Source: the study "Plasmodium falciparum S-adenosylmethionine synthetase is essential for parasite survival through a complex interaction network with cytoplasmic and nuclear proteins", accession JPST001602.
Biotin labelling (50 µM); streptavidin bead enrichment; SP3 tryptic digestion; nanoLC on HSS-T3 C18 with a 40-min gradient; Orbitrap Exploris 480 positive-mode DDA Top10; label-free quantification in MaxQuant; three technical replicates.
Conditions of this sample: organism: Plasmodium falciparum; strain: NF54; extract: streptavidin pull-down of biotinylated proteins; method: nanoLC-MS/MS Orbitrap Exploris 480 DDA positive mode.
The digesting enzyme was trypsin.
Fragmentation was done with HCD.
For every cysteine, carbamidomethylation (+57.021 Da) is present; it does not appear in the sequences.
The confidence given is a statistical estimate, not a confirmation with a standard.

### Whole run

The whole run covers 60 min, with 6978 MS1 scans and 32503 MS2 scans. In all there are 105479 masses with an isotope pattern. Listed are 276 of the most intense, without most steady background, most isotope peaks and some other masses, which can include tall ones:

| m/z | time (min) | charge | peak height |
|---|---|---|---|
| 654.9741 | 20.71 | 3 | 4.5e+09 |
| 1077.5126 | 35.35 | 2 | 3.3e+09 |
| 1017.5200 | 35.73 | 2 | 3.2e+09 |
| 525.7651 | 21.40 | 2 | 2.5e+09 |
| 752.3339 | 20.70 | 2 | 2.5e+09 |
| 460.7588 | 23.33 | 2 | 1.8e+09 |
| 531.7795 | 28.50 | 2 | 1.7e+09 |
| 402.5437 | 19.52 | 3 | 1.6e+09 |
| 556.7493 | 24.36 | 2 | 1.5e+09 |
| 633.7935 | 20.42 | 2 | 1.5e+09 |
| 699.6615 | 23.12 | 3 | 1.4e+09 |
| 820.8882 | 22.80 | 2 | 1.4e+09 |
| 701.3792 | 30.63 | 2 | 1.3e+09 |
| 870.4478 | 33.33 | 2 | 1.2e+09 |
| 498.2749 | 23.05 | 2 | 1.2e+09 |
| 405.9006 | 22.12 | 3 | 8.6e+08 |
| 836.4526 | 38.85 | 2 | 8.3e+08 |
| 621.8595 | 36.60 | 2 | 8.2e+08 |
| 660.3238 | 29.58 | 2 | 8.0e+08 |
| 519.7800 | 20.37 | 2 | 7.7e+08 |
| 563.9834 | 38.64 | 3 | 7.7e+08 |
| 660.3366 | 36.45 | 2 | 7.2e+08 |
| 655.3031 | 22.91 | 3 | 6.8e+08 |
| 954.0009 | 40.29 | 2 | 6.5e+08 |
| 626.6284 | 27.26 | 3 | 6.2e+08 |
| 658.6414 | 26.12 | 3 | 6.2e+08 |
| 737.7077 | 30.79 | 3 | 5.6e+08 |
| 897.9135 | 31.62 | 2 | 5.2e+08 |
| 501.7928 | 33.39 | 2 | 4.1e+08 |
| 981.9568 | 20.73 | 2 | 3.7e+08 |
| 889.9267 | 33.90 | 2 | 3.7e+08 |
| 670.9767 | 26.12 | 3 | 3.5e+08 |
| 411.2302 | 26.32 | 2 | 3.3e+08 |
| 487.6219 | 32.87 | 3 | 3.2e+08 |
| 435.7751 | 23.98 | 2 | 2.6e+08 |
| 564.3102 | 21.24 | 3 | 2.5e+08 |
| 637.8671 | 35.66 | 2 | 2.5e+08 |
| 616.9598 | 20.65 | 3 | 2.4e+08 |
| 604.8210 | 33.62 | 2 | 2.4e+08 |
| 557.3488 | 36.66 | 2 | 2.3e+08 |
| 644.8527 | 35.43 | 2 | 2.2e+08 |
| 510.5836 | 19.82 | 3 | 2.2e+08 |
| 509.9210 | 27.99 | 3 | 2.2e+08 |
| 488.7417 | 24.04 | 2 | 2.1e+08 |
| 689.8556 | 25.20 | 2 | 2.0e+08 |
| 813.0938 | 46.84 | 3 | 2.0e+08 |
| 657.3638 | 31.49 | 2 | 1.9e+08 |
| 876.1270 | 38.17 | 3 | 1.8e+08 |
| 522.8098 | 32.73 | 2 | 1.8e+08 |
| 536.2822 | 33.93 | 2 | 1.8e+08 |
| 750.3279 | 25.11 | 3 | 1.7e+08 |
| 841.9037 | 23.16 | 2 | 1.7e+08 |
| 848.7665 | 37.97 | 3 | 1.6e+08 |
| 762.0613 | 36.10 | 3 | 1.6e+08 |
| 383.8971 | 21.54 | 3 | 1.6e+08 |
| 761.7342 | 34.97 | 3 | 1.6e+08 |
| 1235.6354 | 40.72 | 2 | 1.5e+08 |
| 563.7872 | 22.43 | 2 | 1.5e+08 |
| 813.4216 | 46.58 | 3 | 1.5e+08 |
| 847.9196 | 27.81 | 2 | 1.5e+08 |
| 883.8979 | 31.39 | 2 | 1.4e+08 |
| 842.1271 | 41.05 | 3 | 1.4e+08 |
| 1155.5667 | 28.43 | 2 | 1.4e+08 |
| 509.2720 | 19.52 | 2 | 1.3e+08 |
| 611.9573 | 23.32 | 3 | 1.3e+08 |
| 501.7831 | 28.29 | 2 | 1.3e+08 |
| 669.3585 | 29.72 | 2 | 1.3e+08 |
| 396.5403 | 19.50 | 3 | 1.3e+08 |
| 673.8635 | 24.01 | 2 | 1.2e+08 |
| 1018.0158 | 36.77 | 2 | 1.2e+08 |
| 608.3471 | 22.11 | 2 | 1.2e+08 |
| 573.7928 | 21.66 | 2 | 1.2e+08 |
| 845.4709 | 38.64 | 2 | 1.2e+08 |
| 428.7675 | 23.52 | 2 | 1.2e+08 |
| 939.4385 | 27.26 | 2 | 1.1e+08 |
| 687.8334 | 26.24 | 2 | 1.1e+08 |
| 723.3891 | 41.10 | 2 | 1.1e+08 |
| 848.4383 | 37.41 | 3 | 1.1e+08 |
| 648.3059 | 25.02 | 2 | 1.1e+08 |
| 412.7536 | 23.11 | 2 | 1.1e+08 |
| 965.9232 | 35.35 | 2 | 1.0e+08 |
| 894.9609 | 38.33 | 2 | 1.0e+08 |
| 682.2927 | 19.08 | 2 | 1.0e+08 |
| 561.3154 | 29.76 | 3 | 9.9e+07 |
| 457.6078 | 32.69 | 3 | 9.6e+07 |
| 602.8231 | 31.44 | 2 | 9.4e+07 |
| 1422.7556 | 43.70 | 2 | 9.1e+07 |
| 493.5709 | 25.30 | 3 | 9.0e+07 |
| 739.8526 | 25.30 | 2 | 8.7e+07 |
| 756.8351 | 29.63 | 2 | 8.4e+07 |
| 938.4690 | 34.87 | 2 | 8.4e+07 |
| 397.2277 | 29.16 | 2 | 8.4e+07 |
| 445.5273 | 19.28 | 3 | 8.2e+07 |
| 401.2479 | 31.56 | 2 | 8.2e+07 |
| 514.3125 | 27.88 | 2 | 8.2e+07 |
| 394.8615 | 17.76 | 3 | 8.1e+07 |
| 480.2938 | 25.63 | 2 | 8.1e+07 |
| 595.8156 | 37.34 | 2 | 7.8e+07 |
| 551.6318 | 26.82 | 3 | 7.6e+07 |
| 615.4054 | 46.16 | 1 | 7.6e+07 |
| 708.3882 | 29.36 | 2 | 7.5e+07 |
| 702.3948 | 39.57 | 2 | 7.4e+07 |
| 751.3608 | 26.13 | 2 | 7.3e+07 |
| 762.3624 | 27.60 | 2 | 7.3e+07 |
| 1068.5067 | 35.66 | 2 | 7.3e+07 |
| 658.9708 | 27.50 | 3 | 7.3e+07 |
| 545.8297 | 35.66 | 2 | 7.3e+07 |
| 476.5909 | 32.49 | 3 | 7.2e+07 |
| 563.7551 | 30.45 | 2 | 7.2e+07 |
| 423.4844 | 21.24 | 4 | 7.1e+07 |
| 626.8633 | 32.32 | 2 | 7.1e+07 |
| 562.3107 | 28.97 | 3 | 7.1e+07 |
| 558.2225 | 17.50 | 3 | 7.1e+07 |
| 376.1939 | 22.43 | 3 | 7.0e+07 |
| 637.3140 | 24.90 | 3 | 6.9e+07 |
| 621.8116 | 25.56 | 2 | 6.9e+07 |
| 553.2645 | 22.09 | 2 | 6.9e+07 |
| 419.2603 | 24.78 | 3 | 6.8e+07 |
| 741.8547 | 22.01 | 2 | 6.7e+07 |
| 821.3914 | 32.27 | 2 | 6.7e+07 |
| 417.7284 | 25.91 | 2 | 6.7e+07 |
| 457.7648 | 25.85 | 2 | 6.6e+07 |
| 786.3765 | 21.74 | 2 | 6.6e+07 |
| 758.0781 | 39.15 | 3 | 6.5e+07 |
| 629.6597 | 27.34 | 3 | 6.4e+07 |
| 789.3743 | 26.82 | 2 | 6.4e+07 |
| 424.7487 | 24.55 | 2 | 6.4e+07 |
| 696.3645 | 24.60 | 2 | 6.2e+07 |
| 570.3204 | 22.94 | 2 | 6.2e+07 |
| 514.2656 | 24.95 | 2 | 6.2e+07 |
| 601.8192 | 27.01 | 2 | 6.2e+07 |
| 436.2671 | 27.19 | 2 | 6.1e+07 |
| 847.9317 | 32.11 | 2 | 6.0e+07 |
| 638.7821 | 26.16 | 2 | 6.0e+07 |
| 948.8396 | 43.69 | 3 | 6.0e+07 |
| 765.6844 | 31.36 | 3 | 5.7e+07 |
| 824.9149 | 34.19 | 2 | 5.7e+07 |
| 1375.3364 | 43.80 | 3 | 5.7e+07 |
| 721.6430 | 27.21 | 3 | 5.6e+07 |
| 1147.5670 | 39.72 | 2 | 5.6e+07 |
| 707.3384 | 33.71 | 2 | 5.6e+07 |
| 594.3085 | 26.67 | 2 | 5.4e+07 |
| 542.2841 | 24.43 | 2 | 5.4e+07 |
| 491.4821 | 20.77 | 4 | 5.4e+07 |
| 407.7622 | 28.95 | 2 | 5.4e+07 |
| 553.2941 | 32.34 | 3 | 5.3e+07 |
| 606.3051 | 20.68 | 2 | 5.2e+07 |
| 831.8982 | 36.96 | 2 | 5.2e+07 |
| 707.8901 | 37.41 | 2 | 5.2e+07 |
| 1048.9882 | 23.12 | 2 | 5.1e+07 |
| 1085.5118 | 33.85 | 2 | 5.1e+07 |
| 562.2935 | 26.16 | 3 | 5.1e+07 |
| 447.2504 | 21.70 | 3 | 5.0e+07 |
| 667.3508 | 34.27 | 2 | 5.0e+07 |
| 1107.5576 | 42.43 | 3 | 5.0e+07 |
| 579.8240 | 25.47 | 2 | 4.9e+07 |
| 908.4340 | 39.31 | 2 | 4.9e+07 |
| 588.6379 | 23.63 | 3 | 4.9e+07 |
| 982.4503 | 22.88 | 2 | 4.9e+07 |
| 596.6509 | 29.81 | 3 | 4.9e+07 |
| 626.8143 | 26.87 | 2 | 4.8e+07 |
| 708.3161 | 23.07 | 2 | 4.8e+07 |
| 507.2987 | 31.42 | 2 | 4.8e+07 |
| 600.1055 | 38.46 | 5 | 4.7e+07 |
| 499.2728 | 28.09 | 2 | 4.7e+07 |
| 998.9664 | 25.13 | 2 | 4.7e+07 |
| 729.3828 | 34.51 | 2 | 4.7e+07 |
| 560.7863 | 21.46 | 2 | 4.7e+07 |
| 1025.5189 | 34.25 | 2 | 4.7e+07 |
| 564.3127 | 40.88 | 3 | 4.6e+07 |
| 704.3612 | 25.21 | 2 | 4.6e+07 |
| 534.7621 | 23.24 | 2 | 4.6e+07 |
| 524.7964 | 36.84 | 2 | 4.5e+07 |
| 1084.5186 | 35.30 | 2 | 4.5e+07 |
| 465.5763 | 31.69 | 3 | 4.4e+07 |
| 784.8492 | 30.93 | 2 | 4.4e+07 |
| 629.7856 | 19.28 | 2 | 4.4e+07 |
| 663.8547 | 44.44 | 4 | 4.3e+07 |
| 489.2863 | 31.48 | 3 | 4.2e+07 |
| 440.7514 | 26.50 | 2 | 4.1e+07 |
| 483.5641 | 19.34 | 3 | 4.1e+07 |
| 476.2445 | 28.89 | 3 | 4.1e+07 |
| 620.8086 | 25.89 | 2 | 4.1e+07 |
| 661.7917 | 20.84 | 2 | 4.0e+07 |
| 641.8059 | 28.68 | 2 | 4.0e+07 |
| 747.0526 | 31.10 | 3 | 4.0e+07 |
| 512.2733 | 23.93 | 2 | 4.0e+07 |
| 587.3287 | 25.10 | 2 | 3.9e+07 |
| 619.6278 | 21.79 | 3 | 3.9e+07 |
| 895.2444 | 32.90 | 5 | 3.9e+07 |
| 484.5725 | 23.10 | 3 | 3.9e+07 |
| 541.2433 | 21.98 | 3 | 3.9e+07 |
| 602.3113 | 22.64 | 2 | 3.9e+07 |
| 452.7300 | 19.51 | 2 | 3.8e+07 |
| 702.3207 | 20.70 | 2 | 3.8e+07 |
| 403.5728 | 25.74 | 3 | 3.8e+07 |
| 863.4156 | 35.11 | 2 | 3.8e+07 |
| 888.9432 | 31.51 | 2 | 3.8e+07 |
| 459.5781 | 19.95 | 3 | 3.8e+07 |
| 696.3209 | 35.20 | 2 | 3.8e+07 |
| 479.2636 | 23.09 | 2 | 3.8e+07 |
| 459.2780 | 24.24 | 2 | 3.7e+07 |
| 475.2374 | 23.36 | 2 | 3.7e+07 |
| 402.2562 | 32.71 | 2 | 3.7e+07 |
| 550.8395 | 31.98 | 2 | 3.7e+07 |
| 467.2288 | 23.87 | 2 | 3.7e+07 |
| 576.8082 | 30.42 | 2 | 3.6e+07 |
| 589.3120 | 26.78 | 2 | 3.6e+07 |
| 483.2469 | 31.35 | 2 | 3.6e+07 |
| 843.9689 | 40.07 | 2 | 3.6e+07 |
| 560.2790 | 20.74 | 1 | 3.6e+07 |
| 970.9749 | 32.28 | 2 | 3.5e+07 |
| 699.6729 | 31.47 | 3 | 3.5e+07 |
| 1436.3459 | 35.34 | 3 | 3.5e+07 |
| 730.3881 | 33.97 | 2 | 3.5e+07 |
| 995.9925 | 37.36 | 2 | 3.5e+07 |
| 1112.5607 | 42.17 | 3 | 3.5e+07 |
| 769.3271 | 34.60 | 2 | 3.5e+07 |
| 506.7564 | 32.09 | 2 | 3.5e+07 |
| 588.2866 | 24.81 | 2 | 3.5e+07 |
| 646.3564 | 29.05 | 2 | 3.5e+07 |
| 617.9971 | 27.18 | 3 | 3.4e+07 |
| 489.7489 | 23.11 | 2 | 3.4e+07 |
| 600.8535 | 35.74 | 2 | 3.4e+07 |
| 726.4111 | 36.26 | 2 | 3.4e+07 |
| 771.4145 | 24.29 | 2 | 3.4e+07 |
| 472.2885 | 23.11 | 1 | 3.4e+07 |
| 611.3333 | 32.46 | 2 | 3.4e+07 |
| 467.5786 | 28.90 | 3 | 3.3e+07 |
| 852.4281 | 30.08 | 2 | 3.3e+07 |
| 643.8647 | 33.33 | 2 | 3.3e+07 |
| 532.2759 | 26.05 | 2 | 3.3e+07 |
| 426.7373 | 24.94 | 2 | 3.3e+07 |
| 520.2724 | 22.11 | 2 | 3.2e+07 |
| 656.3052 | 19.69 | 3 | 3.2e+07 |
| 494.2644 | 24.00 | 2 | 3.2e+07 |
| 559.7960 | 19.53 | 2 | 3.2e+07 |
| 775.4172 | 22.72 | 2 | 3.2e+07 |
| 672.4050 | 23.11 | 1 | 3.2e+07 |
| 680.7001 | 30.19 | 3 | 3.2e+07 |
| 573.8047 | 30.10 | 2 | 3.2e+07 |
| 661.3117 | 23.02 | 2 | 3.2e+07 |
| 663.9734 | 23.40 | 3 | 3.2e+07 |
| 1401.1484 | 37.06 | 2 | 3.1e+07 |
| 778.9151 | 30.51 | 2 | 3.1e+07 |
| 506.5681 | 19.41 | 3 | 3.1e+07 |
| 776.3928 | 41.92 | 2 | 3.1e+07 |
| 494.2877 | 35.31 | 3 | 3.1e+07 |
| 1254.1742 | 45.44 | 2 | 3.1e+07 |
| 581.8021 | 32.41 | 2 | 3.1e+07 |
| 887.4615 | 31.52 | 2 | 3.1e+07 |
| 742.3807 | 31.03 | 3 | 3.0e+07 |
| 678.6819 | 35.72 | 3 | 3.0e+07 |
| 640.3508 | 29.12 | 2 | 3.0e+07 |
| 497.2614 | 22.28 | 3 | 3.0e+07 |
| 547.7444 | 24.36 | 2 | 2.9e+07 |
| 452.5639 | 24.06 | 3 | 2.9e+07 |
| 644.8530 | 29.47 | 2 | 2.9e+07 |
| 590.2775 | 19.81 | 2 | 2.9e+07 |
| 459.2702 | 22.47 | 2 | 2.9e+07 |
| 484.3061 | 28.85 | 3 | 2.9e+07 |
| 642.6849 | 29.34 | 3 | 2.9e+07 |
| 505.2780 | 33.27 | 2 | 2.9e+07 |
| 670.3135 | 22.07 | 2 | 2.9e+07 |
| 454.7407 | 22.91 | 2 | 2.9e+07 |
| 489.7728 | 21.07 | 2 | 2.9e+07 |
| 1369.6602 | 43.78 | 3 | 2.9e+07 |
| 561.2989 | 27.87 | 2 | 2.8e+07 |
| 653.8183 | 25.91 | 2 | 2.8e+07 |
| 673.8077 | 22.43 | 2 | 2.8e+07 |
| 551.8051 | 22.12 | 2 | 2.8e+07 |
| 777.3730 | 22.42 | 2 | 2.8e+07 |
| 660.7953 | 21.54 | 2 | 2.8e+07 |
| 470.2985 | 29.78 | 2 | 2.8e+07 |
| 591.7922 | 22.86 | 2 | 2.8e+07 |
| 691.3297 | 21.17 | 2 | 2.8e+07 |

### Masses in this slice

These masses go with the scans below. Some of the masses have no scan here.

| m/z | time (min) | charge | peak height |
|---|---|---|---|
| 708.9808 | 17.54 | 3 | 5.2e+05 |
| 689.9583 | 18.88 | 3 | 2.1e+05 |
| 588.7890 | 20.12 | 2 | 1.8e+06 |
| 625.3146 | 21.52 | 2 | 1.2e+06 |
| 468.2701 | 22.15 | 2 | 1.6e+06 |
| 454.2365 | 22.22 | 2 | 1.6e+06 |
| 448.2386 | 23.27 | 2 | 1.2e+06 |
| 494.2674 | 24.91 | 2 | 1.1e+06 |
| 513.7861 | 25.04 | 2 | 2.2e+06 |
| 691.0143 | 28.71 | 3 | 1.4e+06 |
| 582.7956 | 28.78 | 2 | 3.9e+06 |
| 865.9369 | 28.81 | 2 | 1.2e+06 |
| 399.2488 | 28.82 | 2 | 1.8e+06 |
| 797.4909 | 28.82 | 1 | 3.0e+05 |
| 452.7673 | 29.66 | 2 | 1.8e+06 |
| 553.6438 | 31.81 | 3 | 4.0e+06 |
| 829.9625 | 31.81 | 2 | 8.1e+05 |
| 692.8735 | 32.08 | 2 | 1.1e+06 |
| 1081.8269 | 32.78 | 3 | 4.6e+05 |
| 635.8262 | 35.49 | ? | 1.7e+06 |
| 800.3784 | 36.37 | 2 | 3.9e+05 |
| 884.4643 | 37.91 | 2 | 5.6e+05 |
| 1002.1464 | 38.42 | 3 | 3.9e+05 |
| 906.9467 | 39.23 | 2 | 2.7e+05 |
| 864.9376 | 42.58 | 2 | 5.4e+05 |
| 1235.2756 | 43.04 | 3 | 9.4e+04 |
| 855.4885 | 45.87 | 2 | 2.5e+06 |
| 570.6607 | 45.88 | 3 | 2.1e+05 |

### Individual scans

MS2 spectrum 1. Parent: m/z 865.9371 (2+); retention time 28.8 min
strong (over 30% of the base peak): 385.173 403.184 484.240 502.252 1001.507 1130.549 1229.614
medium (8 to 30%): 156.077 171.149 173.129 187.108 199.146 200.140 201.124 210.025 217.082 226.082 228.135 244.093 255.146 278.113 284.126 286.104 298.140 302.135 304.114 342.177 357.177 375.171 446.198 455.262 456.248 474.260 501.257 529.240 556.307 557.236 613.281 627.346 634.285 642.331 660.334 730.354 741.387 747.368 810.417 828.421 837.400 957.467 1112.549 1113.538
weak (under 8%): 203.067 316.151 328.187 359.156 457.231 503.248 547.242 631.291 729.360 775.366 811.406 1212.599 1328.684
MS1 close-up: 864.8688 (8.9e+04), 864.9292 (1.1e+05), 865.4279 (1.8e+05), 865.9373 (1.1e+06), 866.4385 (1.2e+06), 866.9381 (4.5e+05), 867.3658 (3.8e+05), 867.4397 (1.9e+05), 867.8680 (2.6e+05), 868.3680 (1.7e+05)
Peak annotations:
y4	474.260
y5 +C	634.285
y6 +I	747.368
b2 +EN	244.093
b3 +I	357.177
y4-18	456.248
y4-17	457.231
y6-18	729.360
y6-17	730.354
b2-18	226.082
What it could be:
- ENIAESNIIICTPEK (90%)

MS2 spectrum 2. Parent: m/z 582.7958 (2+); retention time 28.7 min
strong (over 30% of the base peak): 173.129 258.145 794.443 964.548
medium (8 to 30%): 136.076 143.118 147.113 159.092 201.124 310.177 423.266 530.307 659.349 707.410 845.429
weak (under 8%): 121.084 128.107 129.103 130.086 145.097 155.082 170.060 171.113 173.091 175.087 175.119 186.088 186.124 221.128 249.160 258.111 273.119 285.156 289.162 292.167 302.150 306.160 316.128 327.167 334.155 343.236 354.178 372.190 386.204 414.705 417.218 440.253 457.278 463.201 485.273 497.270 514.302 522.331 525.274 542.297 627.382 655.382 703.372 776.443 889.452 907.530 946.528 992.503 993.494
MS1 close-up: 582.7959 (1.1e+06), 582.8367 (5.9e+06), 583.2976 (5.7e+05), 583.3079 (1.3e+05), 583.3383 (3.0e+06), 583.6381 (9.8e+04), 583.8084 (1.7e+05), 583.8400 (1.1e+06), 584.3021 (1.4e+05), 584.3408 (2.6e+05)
Peak annotations:
y1 +R	175.119
y2 +N	289.162
y3 +Q	417.218
y4 +I	530.307
y5 +E	659.349
y6 +W	845.429
y7 +F	992.503
b2 +AT	173.091
y6-17^2	414.705
b2-18	155.082
b3-18	302.150
a2	145.097
a3	292.167
imm W	159.092
What it could be:
- ATFWEIQNR (99%)
Looks chimeric with: SLGLSGQVLYK (2+), giving y1 147.113, b2 201.124, b3 258.145, y2 310.177, y4 522.331, y6 707.410, y7 794.443, y8 907.530, y9 964.548

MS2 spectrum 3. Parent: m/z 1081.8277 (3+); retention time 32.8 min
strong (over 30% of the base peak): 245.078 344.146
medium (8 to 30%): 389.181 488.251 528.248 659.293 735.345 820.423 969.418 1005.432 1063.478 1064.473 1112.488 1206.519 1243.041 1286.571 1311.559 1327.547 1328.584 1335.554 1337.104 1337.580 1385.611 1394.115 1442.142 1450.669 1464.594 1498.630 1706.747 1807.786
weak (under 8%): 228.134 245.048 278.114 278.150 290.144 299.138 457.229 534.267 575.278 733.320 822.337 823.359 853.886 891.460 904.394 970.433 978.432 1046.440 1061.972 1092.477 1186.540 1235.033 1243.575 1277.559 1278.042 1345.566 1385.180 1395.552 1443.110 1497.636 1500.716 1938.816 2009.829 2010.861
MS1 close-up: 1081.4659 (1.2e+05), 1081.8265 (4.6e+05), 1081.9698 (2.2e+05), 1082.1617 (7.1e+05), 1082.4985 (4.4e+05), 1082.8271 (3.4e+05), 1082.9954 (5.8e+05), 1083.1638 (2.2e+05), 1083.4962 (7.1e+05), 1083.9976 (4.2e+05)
Peak annotations:
y2 +DR	290.144
y4 +LM	534.267
y6 +NS	735.345
y8 +NE	978.432
y9 +N	1092.477
y10 +N	1206.519
y11 +E	1335.554
y12 +E	1464.594
y14 +NK	1706.747
y14^2	853.886
y15 +T	1807.786
y15^2	904.394
y16 +M	1938.816
y17 +A	2009.829
y17^2	1005.432
y18^2 +L	1061.972
y19^2 +T	1112.488
y21^2 +NF	1243.041
y22^2 +S	1286.571
y23^2 +T	1337.104
y24^2 +N	1394.115
y25^2 +L	1450.669
b2 +DE	245.078
b3 +V	344.146
b4 +L	457.229
y22-18^2	1277.559
y22-17^2	1278.042
y23-17^2	1328.584
y24-17^2	1385.611
y25-17^2	1442.142
internal-LN	228.134
What it could be:
- DEVLNTSNFTLAMTNKEENNNENSLMDR (99%)

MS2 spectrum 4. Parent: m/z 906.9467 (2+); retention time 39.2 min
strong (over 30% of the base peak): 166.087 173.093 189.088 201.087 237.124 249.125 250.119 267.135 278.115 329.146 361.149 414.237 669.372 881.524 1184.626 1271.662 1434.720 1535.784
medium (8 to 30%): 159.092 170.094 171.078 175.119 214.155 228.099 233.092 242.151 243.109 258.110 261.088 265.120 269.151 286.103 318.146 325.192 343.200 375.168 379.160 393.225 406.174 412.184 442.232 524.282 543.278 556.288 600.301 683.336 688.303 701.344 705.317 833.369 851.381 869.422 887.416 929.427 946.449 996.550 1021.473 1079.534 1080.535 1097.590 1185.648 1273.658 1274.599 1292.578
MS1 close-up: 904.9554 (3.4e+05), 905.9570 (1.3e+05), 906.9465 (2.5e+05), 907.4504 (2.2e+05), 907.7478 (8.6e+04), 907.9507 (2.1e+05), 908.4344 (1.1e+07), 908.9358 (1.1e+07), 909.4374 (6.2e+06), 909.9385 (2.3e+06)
Peak annotations:
y1 +R	175.119
y3 +FA	393.225
y4 +Y	556.288
y5 +L	669.372
y7 +LV	881.524
y8 +D	996.550
y9 +T	1097.590
y10 +S	1184.626
y11 +S	1271.662
y12 +Y	1434.720
y13 +T	1535.784
b2 +NY	278.115
b3 +T	379.160
b2-17	261.088
b3-18	361.149
a2	250.119
What it could be:
- NYTYSSTDLVLYFAR (99%)

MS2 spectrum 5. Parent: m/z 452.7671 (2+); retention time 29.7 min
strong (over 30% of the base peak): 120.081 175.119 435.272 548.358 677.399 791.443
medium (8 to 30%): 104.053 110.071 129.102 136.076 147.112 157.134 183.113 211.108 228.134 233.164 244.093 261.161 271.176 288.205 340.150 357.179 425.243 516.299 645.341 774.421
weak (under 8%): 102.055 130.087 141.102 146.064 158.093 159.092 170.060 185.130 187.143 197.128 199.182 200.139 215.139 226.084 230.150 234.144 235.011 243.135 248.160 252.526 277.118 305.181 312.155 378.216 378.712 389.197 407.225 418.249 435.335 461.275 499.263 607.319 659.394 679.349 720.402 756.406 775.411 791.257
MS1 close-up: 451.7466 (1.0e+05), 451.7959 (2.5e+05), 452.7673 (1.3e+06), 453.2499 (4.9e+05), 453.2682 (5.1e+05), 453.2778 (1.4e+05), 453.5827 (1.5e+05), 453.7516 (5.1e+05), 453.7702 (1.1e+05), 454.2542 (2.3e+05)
Peak annotations:
y1 +R	175.119
y2 +L	288.205
y3 +F	435.272
y4 +L	548.358
y5 +E	677.399
y6 +N	791.443
b2 +IN	228.134
b3 +E	357.179
y1-17	158.093
y2-17	271.176
y3-17	418.249
y5-18	659.394
y6-17	774.421
b2-17	211.108
b3-17	340.150
a2	200.139
internal-EL-28	215.139
internal-NE-18	226.084
internal-LF-28	233.164
internal-EL	243.135
internal-NE	244.093
internal-LF	261.161
imm E	102.055
imm F	120.081
What it could be:
- INELFLR (99%)

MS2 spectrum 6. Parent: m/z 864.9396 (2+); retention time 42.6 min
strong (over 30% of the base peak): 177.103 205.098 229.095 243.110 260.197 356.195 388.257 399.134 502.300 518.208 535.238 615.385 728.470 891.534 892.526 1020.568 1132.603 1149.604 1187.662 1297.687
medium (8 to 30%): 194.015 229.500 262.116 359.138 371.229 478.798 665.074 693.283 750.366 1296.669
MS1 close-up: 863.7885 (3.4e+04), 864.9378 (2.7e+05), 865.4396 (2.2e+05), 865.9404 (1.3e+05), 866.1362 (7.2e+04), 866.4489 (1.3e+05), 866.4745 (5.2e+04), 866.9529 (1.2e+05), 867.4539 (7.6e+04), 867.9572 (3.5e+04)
Peak annotations:
y2 +LK	260.197
y3 +Q	388.257
y4 +N	502.300
y5 +I	615.385
y6 +I	728.470
y7 +Y	891.534
y8 +E	1020.568
y9 +E	1149.604
b2 +GF	205.098
y3-17	371.229
y9-17	1132.603
a2	177.103
internal-NN	229.095
internal-NQ	243.110
internal-INQ	356.195
internal-EEYI	535.238
What it could be:
- GFNNFEEYIINQLK (99%)

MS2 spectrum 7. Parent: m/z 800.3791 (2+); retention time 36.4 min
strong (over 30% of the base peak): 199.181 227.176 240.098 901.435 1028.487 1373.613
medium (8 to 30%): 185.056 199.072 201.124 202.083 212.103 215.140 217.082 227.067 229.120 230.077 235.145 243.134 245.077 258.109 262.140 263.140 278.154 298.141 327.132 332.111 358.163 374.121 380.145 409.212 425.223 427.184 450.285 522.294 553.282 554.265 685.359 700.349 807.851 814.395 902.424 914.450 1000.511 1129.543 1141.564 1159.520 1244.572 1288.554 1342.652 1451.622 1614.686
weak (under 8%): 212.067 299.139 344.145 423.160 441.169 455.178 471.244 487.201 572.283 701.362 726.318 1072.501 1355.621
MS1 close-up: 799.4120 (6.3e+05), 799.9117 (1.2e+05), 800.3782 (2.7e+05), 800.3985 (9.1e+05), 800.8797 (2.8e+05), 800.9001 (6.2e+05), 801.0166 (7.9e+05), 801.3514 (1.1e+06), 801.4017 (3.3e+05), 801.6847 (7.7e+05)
Peak annotations:
y2 +MK	278.154
y3 +F	425.223
y4 +Q	553.282
y5 +F	700.349
y7 +DV	914.450
y8 +N	1028.487
y9 +I	1141.564
y11 +SN	1342.652
b2 +EQ	258.109
b2-18	240.098
b3-18	327.132
b4-18	441.169
b5-18	554.265
What it could be:
- EQSNINDVFQFMK (99%)
Looks chimeric with: LLEDEVSEYIFDK (2+), giving b2 227.176, y2 262.140, y3 409.212, b4 471.244, y4 522.294, y5 685.359, y6 814.395, y7 901.435, y9 1129.543, y10 1244.572, y11 1373.613

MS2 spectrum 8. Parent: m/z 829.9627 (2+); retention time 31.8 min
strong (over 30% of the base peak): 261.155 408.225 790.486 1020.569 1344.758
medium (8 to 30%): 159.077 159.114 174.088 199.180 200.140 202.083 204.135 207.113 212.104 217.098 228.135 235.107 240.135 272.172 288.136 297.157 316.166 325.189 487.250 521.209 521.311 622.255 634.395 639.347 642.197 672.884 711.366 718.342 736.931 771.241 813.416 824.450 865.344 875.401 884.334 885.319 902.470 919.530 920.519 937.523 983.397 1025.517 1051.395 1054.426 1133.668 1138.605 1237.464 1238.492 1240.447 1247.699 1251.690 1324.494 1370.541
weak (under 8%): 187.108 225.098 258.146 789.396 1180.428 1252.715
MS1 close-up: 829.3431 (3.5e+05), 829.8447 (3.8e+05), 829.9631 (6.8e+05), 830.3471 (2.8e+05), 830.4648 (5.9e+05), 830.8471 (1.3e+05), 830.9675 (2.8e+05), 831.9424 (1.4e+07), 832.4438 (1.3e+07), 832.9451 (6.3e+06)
Peak annotations:
y2 +GK	204.135
y3 +G	261.155
y4 +F	408.225
y5 +I	521.311
y6 +I	634.395
y8 +GV	790.486
y9 +E	919.530
y10 +T	1020.569
y11 +L	1133.668
y12 +N	1247.699
y13 +P	1344.758
y13^2	672.884
y14^2 +K	736.931
b6	639.347
b10	1025.517
b11 +I	1138.605
b12 +I	1251.690
y2-17	187.108
b3-18	297.157
a2	159.077
internal-NL-28	200.140
internal-PN	212.104
internal-NL	228.135
internal-EK-18	240.135
internal-EK	258.146
internal-PNL	325.189
What it could be:
- GEKPNLTEGVIIFGGK (99%)

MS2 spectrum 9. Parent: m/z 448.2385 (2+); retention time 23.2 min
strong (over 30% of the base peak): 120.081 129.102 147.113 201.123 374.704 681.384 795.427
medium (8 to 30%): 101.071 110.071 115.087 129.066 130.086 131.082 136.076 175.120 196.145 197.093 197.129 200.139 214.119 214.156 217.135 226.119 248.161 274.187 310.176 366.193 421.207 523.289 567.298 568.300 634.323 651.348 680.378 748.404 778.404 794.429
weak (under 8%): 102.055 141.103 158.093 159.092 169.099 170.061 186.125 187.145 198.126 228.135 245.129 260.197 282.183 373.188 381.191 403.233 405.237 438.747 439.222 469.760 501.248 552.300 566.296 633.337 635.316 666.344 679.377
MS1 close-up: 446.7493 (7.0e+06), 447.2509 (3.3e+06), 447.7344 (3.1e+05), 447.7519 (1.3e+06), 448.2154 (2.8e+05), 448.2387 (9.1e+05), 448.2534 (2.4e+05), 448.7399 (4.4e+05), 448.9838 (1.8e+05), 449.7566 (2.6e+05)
Peak annotations:
y1 +K	147.113
y2 +T	248.161
y4 +FQ	523.289
y5 +Q	651.348
y6 +P	748.404
y6^2	374.704
b2 +FP	245.129
b3 +Q	373.188
y1-18	129.102
y1-17	130.086
y5-18	633.337
y5-17	634.323
y6-17^2	366.193
a2	217.135
internal-PQFQ	501.248
imm Q	101.071
imm F	120.081
What it could be:
- FPQFQTK (98%)

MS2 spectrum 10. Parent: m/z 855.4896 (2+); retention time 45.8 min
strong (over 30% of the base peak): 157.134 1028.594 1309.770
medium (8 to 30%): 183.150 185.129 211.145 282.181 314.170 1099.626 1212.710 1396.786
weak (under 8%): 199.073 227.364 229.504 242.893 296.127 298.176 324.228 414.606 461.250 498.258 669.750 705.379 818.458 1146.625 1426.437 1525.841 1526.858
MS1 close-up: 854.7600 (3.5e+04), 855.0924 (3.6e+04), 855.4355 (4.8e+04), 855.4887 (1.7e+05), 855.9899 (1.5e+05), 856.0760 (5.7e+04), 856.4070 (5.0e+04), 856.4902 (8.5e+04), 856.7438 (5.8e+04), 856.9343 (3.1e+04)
Peak annotations:
y4	461.250
y6 +IM	705.379
y7 +L	818.458
y9 +PI	1028.594
y10 +A	1099.626
y11 +L	1212.710
y12 +P	1309.770
y13 +S	1396.786
y14 +E	1525.841
b2 +AI	185.129
b3 +E	314.170
b5 +SP	498.258
a2	157.134
internal-PL-28	183.150
internal-PL	211.145
internal-PLA	282.181
internal-SPL	298.176
internal-PIL	324.228
y14 13C	1526.858
What it could be:
- AIESPLAPILIMATNR (99%)

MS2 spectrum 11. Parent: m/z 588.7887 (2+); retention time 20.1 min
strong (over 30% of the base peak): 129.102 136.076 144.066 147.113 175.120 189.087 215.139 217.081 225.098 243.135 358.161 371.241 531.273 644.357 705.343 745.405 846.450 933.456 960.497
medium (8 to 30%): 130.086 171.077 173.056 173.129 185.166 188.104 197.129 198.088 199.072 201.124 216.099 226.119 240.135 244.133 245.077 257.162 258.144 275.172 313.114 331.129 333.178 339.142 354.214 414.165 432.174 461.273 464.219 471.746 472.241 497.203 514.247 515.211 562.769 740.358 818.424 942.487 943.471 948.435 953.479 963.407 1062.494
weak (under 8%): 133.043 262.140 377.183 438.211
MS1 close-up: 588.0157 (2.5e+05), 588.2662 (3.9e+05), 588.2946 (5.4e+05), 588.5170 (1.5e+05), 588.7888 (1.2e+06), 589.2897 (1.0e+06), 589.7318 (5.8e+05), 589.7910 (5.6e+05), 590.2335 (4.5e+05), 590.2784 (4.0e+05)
Peak annotations:
y1 +R	175.120
y3 +PV	371.241
y4 +C	531.273
y5 +L	644.357
y6 +T	745.405
y7 +T	846.450
y8 +N	960.497
b2 +DT	217.081
b3 +N	331.129
b4 +T	432.174
y2-17	257.162
y3-17	354.214
y4-17	514.247
y8-18	942.487
y8-17	943.471
y8-18^2	471.746
y8-17^2	472.241
b2-18	199.072
b3-18	313.114
b4-18	414.165
b5-18	515.211
a2	189.087
internal-TN-28	188.104
internal-PV	197.129
internal-TN-18	198.088
internal-TL	215.139
internal-TN	216.099
imm C(cam)	133.043
What it could be:
- DTNTTLCPVR (99%)

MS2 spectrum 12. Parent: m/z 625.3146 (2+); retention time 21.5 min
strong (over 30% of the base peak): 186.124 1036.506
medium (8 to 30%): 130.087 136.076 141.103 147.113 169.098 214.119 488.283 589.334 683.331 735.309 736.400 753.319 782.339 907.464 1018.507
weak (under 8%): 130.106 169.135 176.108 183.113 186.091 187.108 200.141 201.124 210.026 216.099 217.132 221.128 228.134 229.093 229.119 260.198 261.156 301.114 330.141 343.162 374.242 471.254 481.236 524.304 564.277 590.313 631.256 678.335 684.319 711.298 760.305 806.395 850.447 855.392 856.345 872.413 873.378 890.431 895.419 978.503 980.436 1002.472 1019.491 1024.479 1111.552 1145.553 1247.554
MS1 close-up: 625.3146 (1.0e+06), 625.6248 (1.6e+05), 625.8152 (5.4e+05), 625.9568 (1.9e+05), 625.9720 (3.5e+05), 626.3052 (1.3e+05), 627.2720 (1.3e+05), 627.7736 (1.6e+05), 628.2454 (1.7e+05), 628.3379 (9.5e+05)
Peak annotations:
y1 +K	147.113
y2 +I	260.198
y3 +N	374.242
y4 +N	488.283
y5 +T	589.334
y6 +F	736.400
y7 +N	850.447
y8 +G	907.464
y9 +E	1036.506
b2 +NV	214.119
b3 +E	343.162
y1-17	130.087
y4-17	471.254
y8-17	890.431
a2	186.124
internal-NI-28	200.141
internal-VE-28	201.124
internal-TN	216.099
internal-NI	228.134
internal-NN	229.093
internal-VE	229.119
internal-EGN	301.114
internal-TNN	330.141
What it could be:
- NVEGNFTNNIK (99%)

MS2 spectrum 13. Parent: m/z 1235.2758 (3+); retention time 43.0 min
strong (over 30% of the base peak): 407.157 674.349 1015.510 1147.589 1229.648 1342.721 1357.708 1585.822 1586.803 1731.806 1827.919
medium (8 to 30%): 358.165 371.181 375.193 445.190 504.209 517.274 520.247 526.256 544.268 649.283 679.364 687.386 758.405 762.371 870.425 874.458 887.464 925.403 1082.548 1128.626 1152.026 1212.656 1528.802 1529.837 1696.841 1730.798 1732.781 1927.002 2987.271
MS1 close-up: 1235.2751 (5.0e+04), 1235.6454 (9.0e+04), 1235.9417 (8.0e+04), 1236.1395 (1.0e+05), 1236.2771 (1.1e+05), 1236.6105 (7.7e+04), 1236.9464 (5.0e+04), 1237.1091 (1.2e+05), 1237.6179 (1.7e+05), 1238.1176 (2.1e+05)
Peak annotations:
y3 +NNK	375.193
y6 +GEI	674.349
y8 +SI	874.458
y10 +CI	1147.589
y12 +PI	1357.708
y12^2	679.364
b3 +DYQ	407.157
b4 +L	520.247
b5 +E	649.283
b6 +I	762.371
b14	1730.798
y3-17	358.165
y15-17	1696.841
internal-PYEN	504.209
b14 13C	1731.806
What it could be:
- DYQLEIVENEHVNFPYENIPICISIGEINNK (90%)
Looks chimeric with: VEESVVNQGWITLQEAGINLDR (2+), giving b4 445.190, y4 517.274, y8 887.464, y11 1229.648, y17 1927.002

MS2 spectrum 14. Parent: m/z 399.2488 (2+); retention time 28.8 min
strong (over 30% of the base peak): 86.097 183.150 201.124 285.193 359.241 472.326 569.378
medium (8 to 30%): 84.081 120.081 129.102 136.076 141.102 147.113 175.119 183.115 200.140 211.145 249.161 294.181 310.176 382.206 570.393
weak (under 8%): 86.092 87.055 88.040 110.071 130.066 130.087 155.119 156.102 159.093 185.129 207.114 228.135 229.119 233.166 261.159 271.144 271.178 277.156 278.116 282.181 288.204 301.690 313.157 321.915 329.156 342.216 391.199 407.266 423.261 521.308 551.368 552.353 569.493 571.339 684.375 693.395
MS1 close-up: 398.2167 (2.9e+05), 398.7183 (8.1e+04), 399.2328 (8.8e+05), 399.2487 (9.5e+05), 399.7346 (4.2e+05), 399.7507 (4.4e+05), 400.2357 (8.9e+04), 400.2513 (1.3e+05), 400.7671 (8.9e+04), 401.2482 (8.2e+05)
Peak annotations:
y1 +R	175.119
y2 +I	288.204
y3 +A	359.241
y4 +I	472.326
y5 +P	569.378
y5^2	285.193
b2 +DI	229.119
y2-17	271.178
y3-17	342.216
y5-17	552.353
a1	88.040
a2	201.124
internal-IP-28	183.150
internal-IA	185.129
internal-IP	211.145
internal-PIA	282.181
imm L/I	86.097
What it could be:
- DIPIAIR (90%)

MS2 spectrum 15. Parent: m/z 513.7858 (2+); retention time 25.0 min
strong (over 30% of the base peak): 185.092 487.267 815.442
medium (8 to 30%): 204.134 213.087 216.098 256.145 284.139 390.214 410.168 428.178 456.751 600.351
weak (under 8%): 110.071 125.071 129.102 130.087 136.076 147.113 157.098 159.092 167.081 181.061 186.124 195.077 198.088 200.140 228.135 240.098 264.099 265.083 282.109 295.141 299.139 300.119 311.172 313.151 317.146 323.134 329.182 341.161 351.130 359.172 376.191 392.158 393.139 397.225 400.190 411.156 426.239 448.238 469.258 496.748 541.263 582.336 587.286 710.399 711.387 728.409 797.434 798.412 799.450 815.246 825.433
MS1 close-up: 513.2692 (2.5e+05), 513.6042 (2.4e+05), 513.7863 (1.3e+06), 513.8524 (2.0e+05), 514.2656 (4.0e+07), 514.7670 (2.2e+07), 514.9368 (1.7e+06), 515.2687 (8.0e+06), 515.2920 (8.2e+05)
Peak annotations:
y1 +K	147.113
y4 +YNY	587.286
y6 +IV	799.450
b2 +NI	228.135
y1-18	129.102
y1-17	130.087
a2	200.140
imm Y	136.076
What it could be:
- NIIVYNYK (85%)

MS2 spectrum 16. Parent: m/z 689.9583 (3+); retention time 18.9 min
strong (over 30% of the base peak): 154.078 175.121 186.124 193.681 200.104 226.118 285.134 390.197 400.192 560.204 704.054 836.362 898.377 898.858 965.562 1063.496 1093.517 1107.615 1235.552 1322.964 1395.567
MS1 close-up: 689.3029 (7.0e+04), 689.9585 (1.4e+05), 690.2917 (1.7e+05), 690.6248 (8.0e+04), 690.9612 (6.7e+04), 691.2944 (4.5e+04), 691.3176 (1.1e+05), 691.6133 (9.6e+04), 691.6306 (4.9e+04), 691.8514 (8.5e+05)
Peak annotations:
y7	836.362
y9 +NI	1063.496
y11 +GD	1235.552
y12 +C	1395.567
b5	560.204
What it could be:
- ICGDNICGDNICGDDKNK (90%)

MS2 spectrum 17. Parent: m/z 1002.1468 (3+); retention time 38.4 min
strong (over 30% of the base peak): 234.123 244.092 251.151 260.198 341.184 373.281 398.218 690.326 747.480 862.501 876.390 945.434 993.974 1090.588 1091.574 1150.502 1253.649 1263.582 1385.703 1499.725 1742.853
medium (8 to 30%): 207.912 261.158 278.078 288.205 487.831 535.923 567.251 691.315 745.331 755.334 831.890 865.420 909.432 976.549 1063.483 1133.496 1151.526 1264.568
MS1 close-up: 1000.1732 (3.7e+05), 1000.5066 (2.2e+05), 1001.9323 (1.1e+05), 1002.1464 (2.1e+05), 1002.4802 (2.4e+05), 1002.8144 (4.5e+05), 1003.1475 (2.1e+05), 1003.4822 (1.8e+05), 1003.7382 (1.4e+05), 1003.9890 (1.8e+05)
Peak annotations:
y2 +LK	260.198
y3 +L	373.281
y6 +FNL	747.480
y7 +D	862.501
y8 +N	976.549
y9 +N	1090.588
y10 +Y	1253.649
b2 +LH	251.151
b3 +F	398.218
b5 +YE	690.326
b9	1063.483
b10 +S	1150.502
b11 +L	1263.582
b15^2	876.390
b10-17	1133.496
b10-17^2	567.251
b13-17^2	745.331
internal-NE	244.092
What it could be:
- LHFYETTGNSLNENMYNNDFNLLLK (99%)

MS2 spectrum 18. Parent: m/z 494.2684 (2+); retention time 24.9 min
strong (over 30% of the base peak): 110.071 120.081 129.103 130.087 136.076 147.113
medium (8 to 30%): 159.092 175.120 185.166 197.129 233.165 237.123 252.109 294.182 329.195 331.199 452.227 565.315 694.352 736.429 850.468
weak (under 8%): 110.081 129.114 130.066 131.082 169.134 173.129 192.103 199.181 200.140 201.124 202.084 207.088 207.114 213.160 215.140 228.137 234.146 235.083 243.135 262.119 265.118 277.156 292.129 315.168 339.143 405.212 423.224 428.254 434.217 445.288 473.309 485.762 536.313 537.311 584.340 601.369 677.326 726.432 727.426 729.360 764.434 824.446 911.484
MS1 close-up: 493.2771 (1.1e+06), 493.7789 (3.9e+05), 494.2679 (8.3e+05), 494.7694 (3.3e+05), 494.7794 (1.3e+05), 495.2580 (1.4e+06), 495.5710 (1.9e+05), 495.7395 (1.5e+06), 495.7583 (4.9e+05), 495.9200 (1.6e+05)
Peak annotations:
y1 +K	147.113
y2 +F	294.182
y3 +E	423.224
y4 +L	536.313
y6 +SL	736.429
y7 +N	850.468
b2 +HN	252.109
b3 +S	339.143
b4 +L	452.227
b5 +L	565.315
b6 +E	694.352
y1-18	129.103
y1-17	130.087
y2-17	277.156
y3-18	405.212
b2-17	235.083
b4-18	434.217
b6-17	677.326
precursor-17^2	485.762
internal-SL-28	173.129
internal-SL	201.124
internal-NS	202.084
internal-LE-28	215.140
internal-LE	243.135
internal-NSL	315.168
internal-NSLL	428.254
imm H	110.071
imm F	120.081
What it could be:
- HNSLLEFK (99%)

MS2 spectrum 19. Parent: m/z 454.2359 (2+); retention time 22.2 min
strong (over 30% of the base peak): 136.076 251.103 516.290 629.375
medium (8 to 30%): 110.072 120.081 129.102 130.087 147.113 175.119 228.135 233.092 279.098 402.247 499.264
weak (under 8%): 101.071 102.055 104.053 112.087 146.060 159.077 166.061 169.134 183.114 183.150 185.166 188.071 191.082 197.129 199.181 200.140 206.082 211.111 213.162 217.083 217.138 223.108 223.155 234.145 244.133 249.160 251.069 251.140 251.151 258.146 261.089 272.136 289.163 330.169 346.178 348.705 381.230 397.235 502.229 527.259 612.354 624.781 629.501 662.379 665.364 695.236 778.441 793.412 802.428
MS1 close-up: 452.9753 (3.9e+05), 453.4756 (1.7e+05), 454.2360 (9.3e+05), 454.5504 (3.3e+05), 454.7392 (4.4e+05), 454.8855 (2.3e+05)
Peak annotations:
y1 +R	175.119
y2 +N	289.163
y3 +I	402.247
y4 +N	516.290
y5 +I	629.375
b2 +DY	279.098
y2-17	272.136
y4-17	499.264
b2-18	261.089
a2	251.103
internal-IN-28	200.140
internal-IN	228.135
imm R-17	112.087
imm Y	136.076
What it could be:
- DYININR (99%)

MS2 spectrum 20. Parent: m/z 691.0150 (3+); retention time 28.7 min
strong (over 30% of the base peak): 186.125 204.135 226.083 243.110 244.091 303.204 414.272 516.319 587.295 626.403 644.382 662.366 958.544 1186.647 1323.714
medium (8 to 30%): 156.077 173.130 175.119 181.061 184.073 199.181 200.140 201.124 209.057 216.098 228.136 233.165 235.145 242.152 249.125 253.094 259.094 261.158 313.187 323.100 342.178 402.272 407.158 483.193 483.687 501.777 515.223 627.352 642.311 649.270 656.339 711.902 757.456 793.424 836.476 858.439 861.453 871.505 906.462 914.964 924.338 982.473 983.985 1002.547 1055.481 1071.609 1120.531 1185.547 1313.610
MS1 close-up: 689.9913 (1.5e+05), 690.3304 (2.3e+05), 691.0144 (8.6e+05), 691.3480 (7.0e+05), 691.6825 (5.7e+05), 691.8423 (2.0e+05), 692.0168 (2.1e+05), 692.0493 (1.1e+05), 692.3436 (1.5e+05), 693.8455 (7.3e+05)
Peak annotations:
y2 +GK	204.135
y3 +V	303.204
y4 +V	402.272
y5 +N	516.319
y6 +Q	644.382
y7 +I	757.456
y8 +N	871.505
y9 +S	958.544
y10 +I	1071.609
y11 +D	1186.647
y12 +H	1323.714
y12^2	662.366
y13^2 +V	711.902
y14^2 +Y	793.424
y16^2 +NE	914.964
b2 +NQ	243.110
b5 +NEY	649.270
y2-18	186.125
y6-17	627.352
y16-17^2	906.462
b2-17	226.083
internal-IS-28	173.130
internal-NI-28	200.140
internal-IS	201.124
internal-NI	228.136
internal-IQ	242.152
internal-HD	253.094
internal-NVV	313.187
internal-QNV	342.178
internal-NEY	407.158
What it could be:
- NQNEYVHDISNIQNVVGK (99%)

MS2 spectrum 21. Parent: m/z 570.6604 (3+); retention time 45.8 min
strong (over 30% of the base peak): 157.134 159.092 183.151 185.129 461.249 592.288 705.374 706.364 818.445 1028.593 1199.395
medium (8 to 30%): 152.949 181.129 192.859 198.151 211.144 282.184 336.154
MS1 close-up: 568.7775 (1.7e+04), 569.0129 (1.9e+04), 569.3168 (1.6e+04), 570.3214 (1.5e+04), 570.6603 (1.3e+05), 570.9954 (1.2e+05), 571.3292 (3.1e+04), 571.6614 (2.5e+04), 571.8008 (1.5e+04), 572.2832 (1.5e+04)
Same neutral mass as scan 10, in a different charge state and at about the same time. Shared peaks include that scan's b2, y4, y6 and y9.
Peak annotations:
y4	461.249
y5 +M	592.288
y6 +I	705.374
y9 +PIL	1028.593
b2 +AI	185.129
a2	157.134
internal-PL-28	183.151
internal-PL	211.144
internal-PLA	282.184
What it could be:
- AIESPLAPILIMATNR (90%)

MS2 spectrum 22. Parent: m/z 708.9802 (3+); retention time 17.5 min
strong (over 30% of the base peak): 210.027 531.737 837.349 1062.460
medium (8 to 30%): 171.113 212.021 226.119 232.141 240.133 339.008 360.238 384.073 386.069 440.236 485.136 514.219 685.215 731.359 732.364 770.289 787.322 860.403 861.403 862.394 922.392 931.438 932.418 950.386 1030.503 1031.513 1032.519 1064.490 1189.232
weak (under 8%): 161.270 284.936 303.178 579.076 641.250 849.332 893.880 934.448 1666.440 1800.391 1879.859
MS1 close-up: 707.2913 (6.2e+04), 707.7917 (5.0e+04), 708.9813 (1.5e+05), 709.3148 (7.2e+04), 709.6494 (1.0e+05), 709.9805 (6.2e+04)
Peak annotations:
y2 +GR	232.141
y3 +K	360.238
y7	837.349
y9 +PQ	1062.460
y9^2	531.737
b8	787.322
b9 +Y	950.386
b8-17	770.289
a2	171.113
a9	922.392
internal-PQ	226.119
What it could be:
- TPQSNSDGYIPQCSDDKGR (90%)

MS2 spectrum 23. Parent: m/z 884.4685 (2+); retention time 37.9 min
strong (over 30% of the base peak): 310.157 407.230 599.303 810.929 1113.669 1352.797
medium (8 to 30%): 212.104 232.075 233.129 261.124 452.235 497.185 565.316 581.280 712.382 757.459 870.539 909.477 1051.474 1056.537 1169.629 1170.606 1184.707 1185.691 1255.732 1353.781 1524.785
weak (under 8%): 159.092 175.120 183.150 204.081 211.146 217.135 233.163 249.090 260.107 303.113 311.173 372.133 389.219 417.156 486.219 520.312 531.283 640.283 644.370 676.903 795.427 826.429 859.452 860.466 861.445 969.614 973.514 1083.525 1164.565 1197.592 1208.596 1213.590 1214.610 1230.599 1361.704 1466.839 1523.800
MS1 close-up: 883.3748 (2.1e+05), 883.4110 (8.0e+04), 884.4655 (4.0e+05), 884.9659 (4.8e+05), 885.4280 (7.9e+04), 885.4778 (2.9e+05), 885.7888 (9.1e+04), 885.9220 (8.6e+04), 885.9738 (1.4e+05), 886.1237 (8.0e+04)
Peak annotations:
y3 +PYK	407.230
y4 +L	520.312
y7 +SST	795.427
y8 +N	909.477
y9 +F	1056.537
y10 +L	1169.629
y11 +K(+226.08)	1523.800
y12^2 +P	810.929
b3 +FPK(+226.08)	599.303
b4 +L	712.382
b5 +F	859.452
b6 +N	973.514
b10	1361.704
y3-18	389.219
b3-18	581.280
b9-18	1230.599
a2	217.135
internal-PK(+226.08)L	565.316
internal-PK(+226.08)LFN	826.429
What it could be:
- FPK(+226.08)LFNSSTLPYK (90%)

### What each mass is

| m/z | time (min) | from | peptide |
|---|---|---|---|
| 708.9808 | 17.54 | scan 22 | TPQSNSDGYIPQCSDDKGR |
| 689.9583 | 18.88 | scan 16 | ICGDNICGDNICGDDKNK |
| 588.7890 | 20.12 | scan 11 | DTNTTLCPVR |
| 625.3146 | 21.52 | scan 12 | NVEGNFTNNIK |
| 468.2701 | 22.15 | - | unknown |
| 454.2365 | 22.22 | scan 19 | DYININR |
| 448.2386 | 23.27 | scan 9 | FPQFQTK |
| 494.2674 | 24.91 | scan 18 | HNSLLEFK |
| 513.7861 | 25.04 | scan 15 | NIIVYNYK |
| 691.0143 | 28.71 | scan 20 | NQNEYVHDISNIQNVVGK |
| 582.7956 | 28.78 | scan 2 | ATFWEIQNR |
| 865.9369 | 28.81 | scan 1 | ENIAESNIIICTPEK |
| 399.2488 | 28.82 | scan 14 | DIPIAIR |
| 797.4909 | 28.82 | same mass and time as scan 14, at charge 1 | DIPIAIR |
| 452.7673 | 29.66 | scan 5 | INELFLR |
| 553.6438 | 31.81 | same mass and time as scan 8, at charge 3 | GEKPNLTEGVIIFGGK |
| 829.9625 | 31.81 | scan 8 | GEKPNLTEGVIIFGGK |
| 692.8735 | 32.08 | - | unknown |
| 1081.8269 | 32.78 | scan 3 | DEVLNTSNFTLAMTNKEENNNENSLMDR |
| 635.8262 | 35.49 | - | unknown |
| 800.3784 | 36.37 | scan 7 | EQSNINDVFQFMK |
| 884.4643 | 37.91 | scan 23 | FPK(+226.08)LFNSSTLPYK |
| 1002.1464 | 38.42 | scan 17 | LHFYETTGNSLNENMYNNDFNLLLK |
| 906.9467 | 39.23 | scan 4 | NYTYSSTDLVLYFAR |
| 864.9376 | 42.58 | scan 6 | GFNNFEEYIINQLK |
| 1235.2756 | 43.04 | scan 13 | DYQLEIVENEHVNFPYENIPICISIGEINNK |
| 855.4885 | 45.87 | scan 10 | AIESPLAPILIMATNR |
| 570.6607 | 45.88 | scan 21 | AIESPLAPILIMATNR |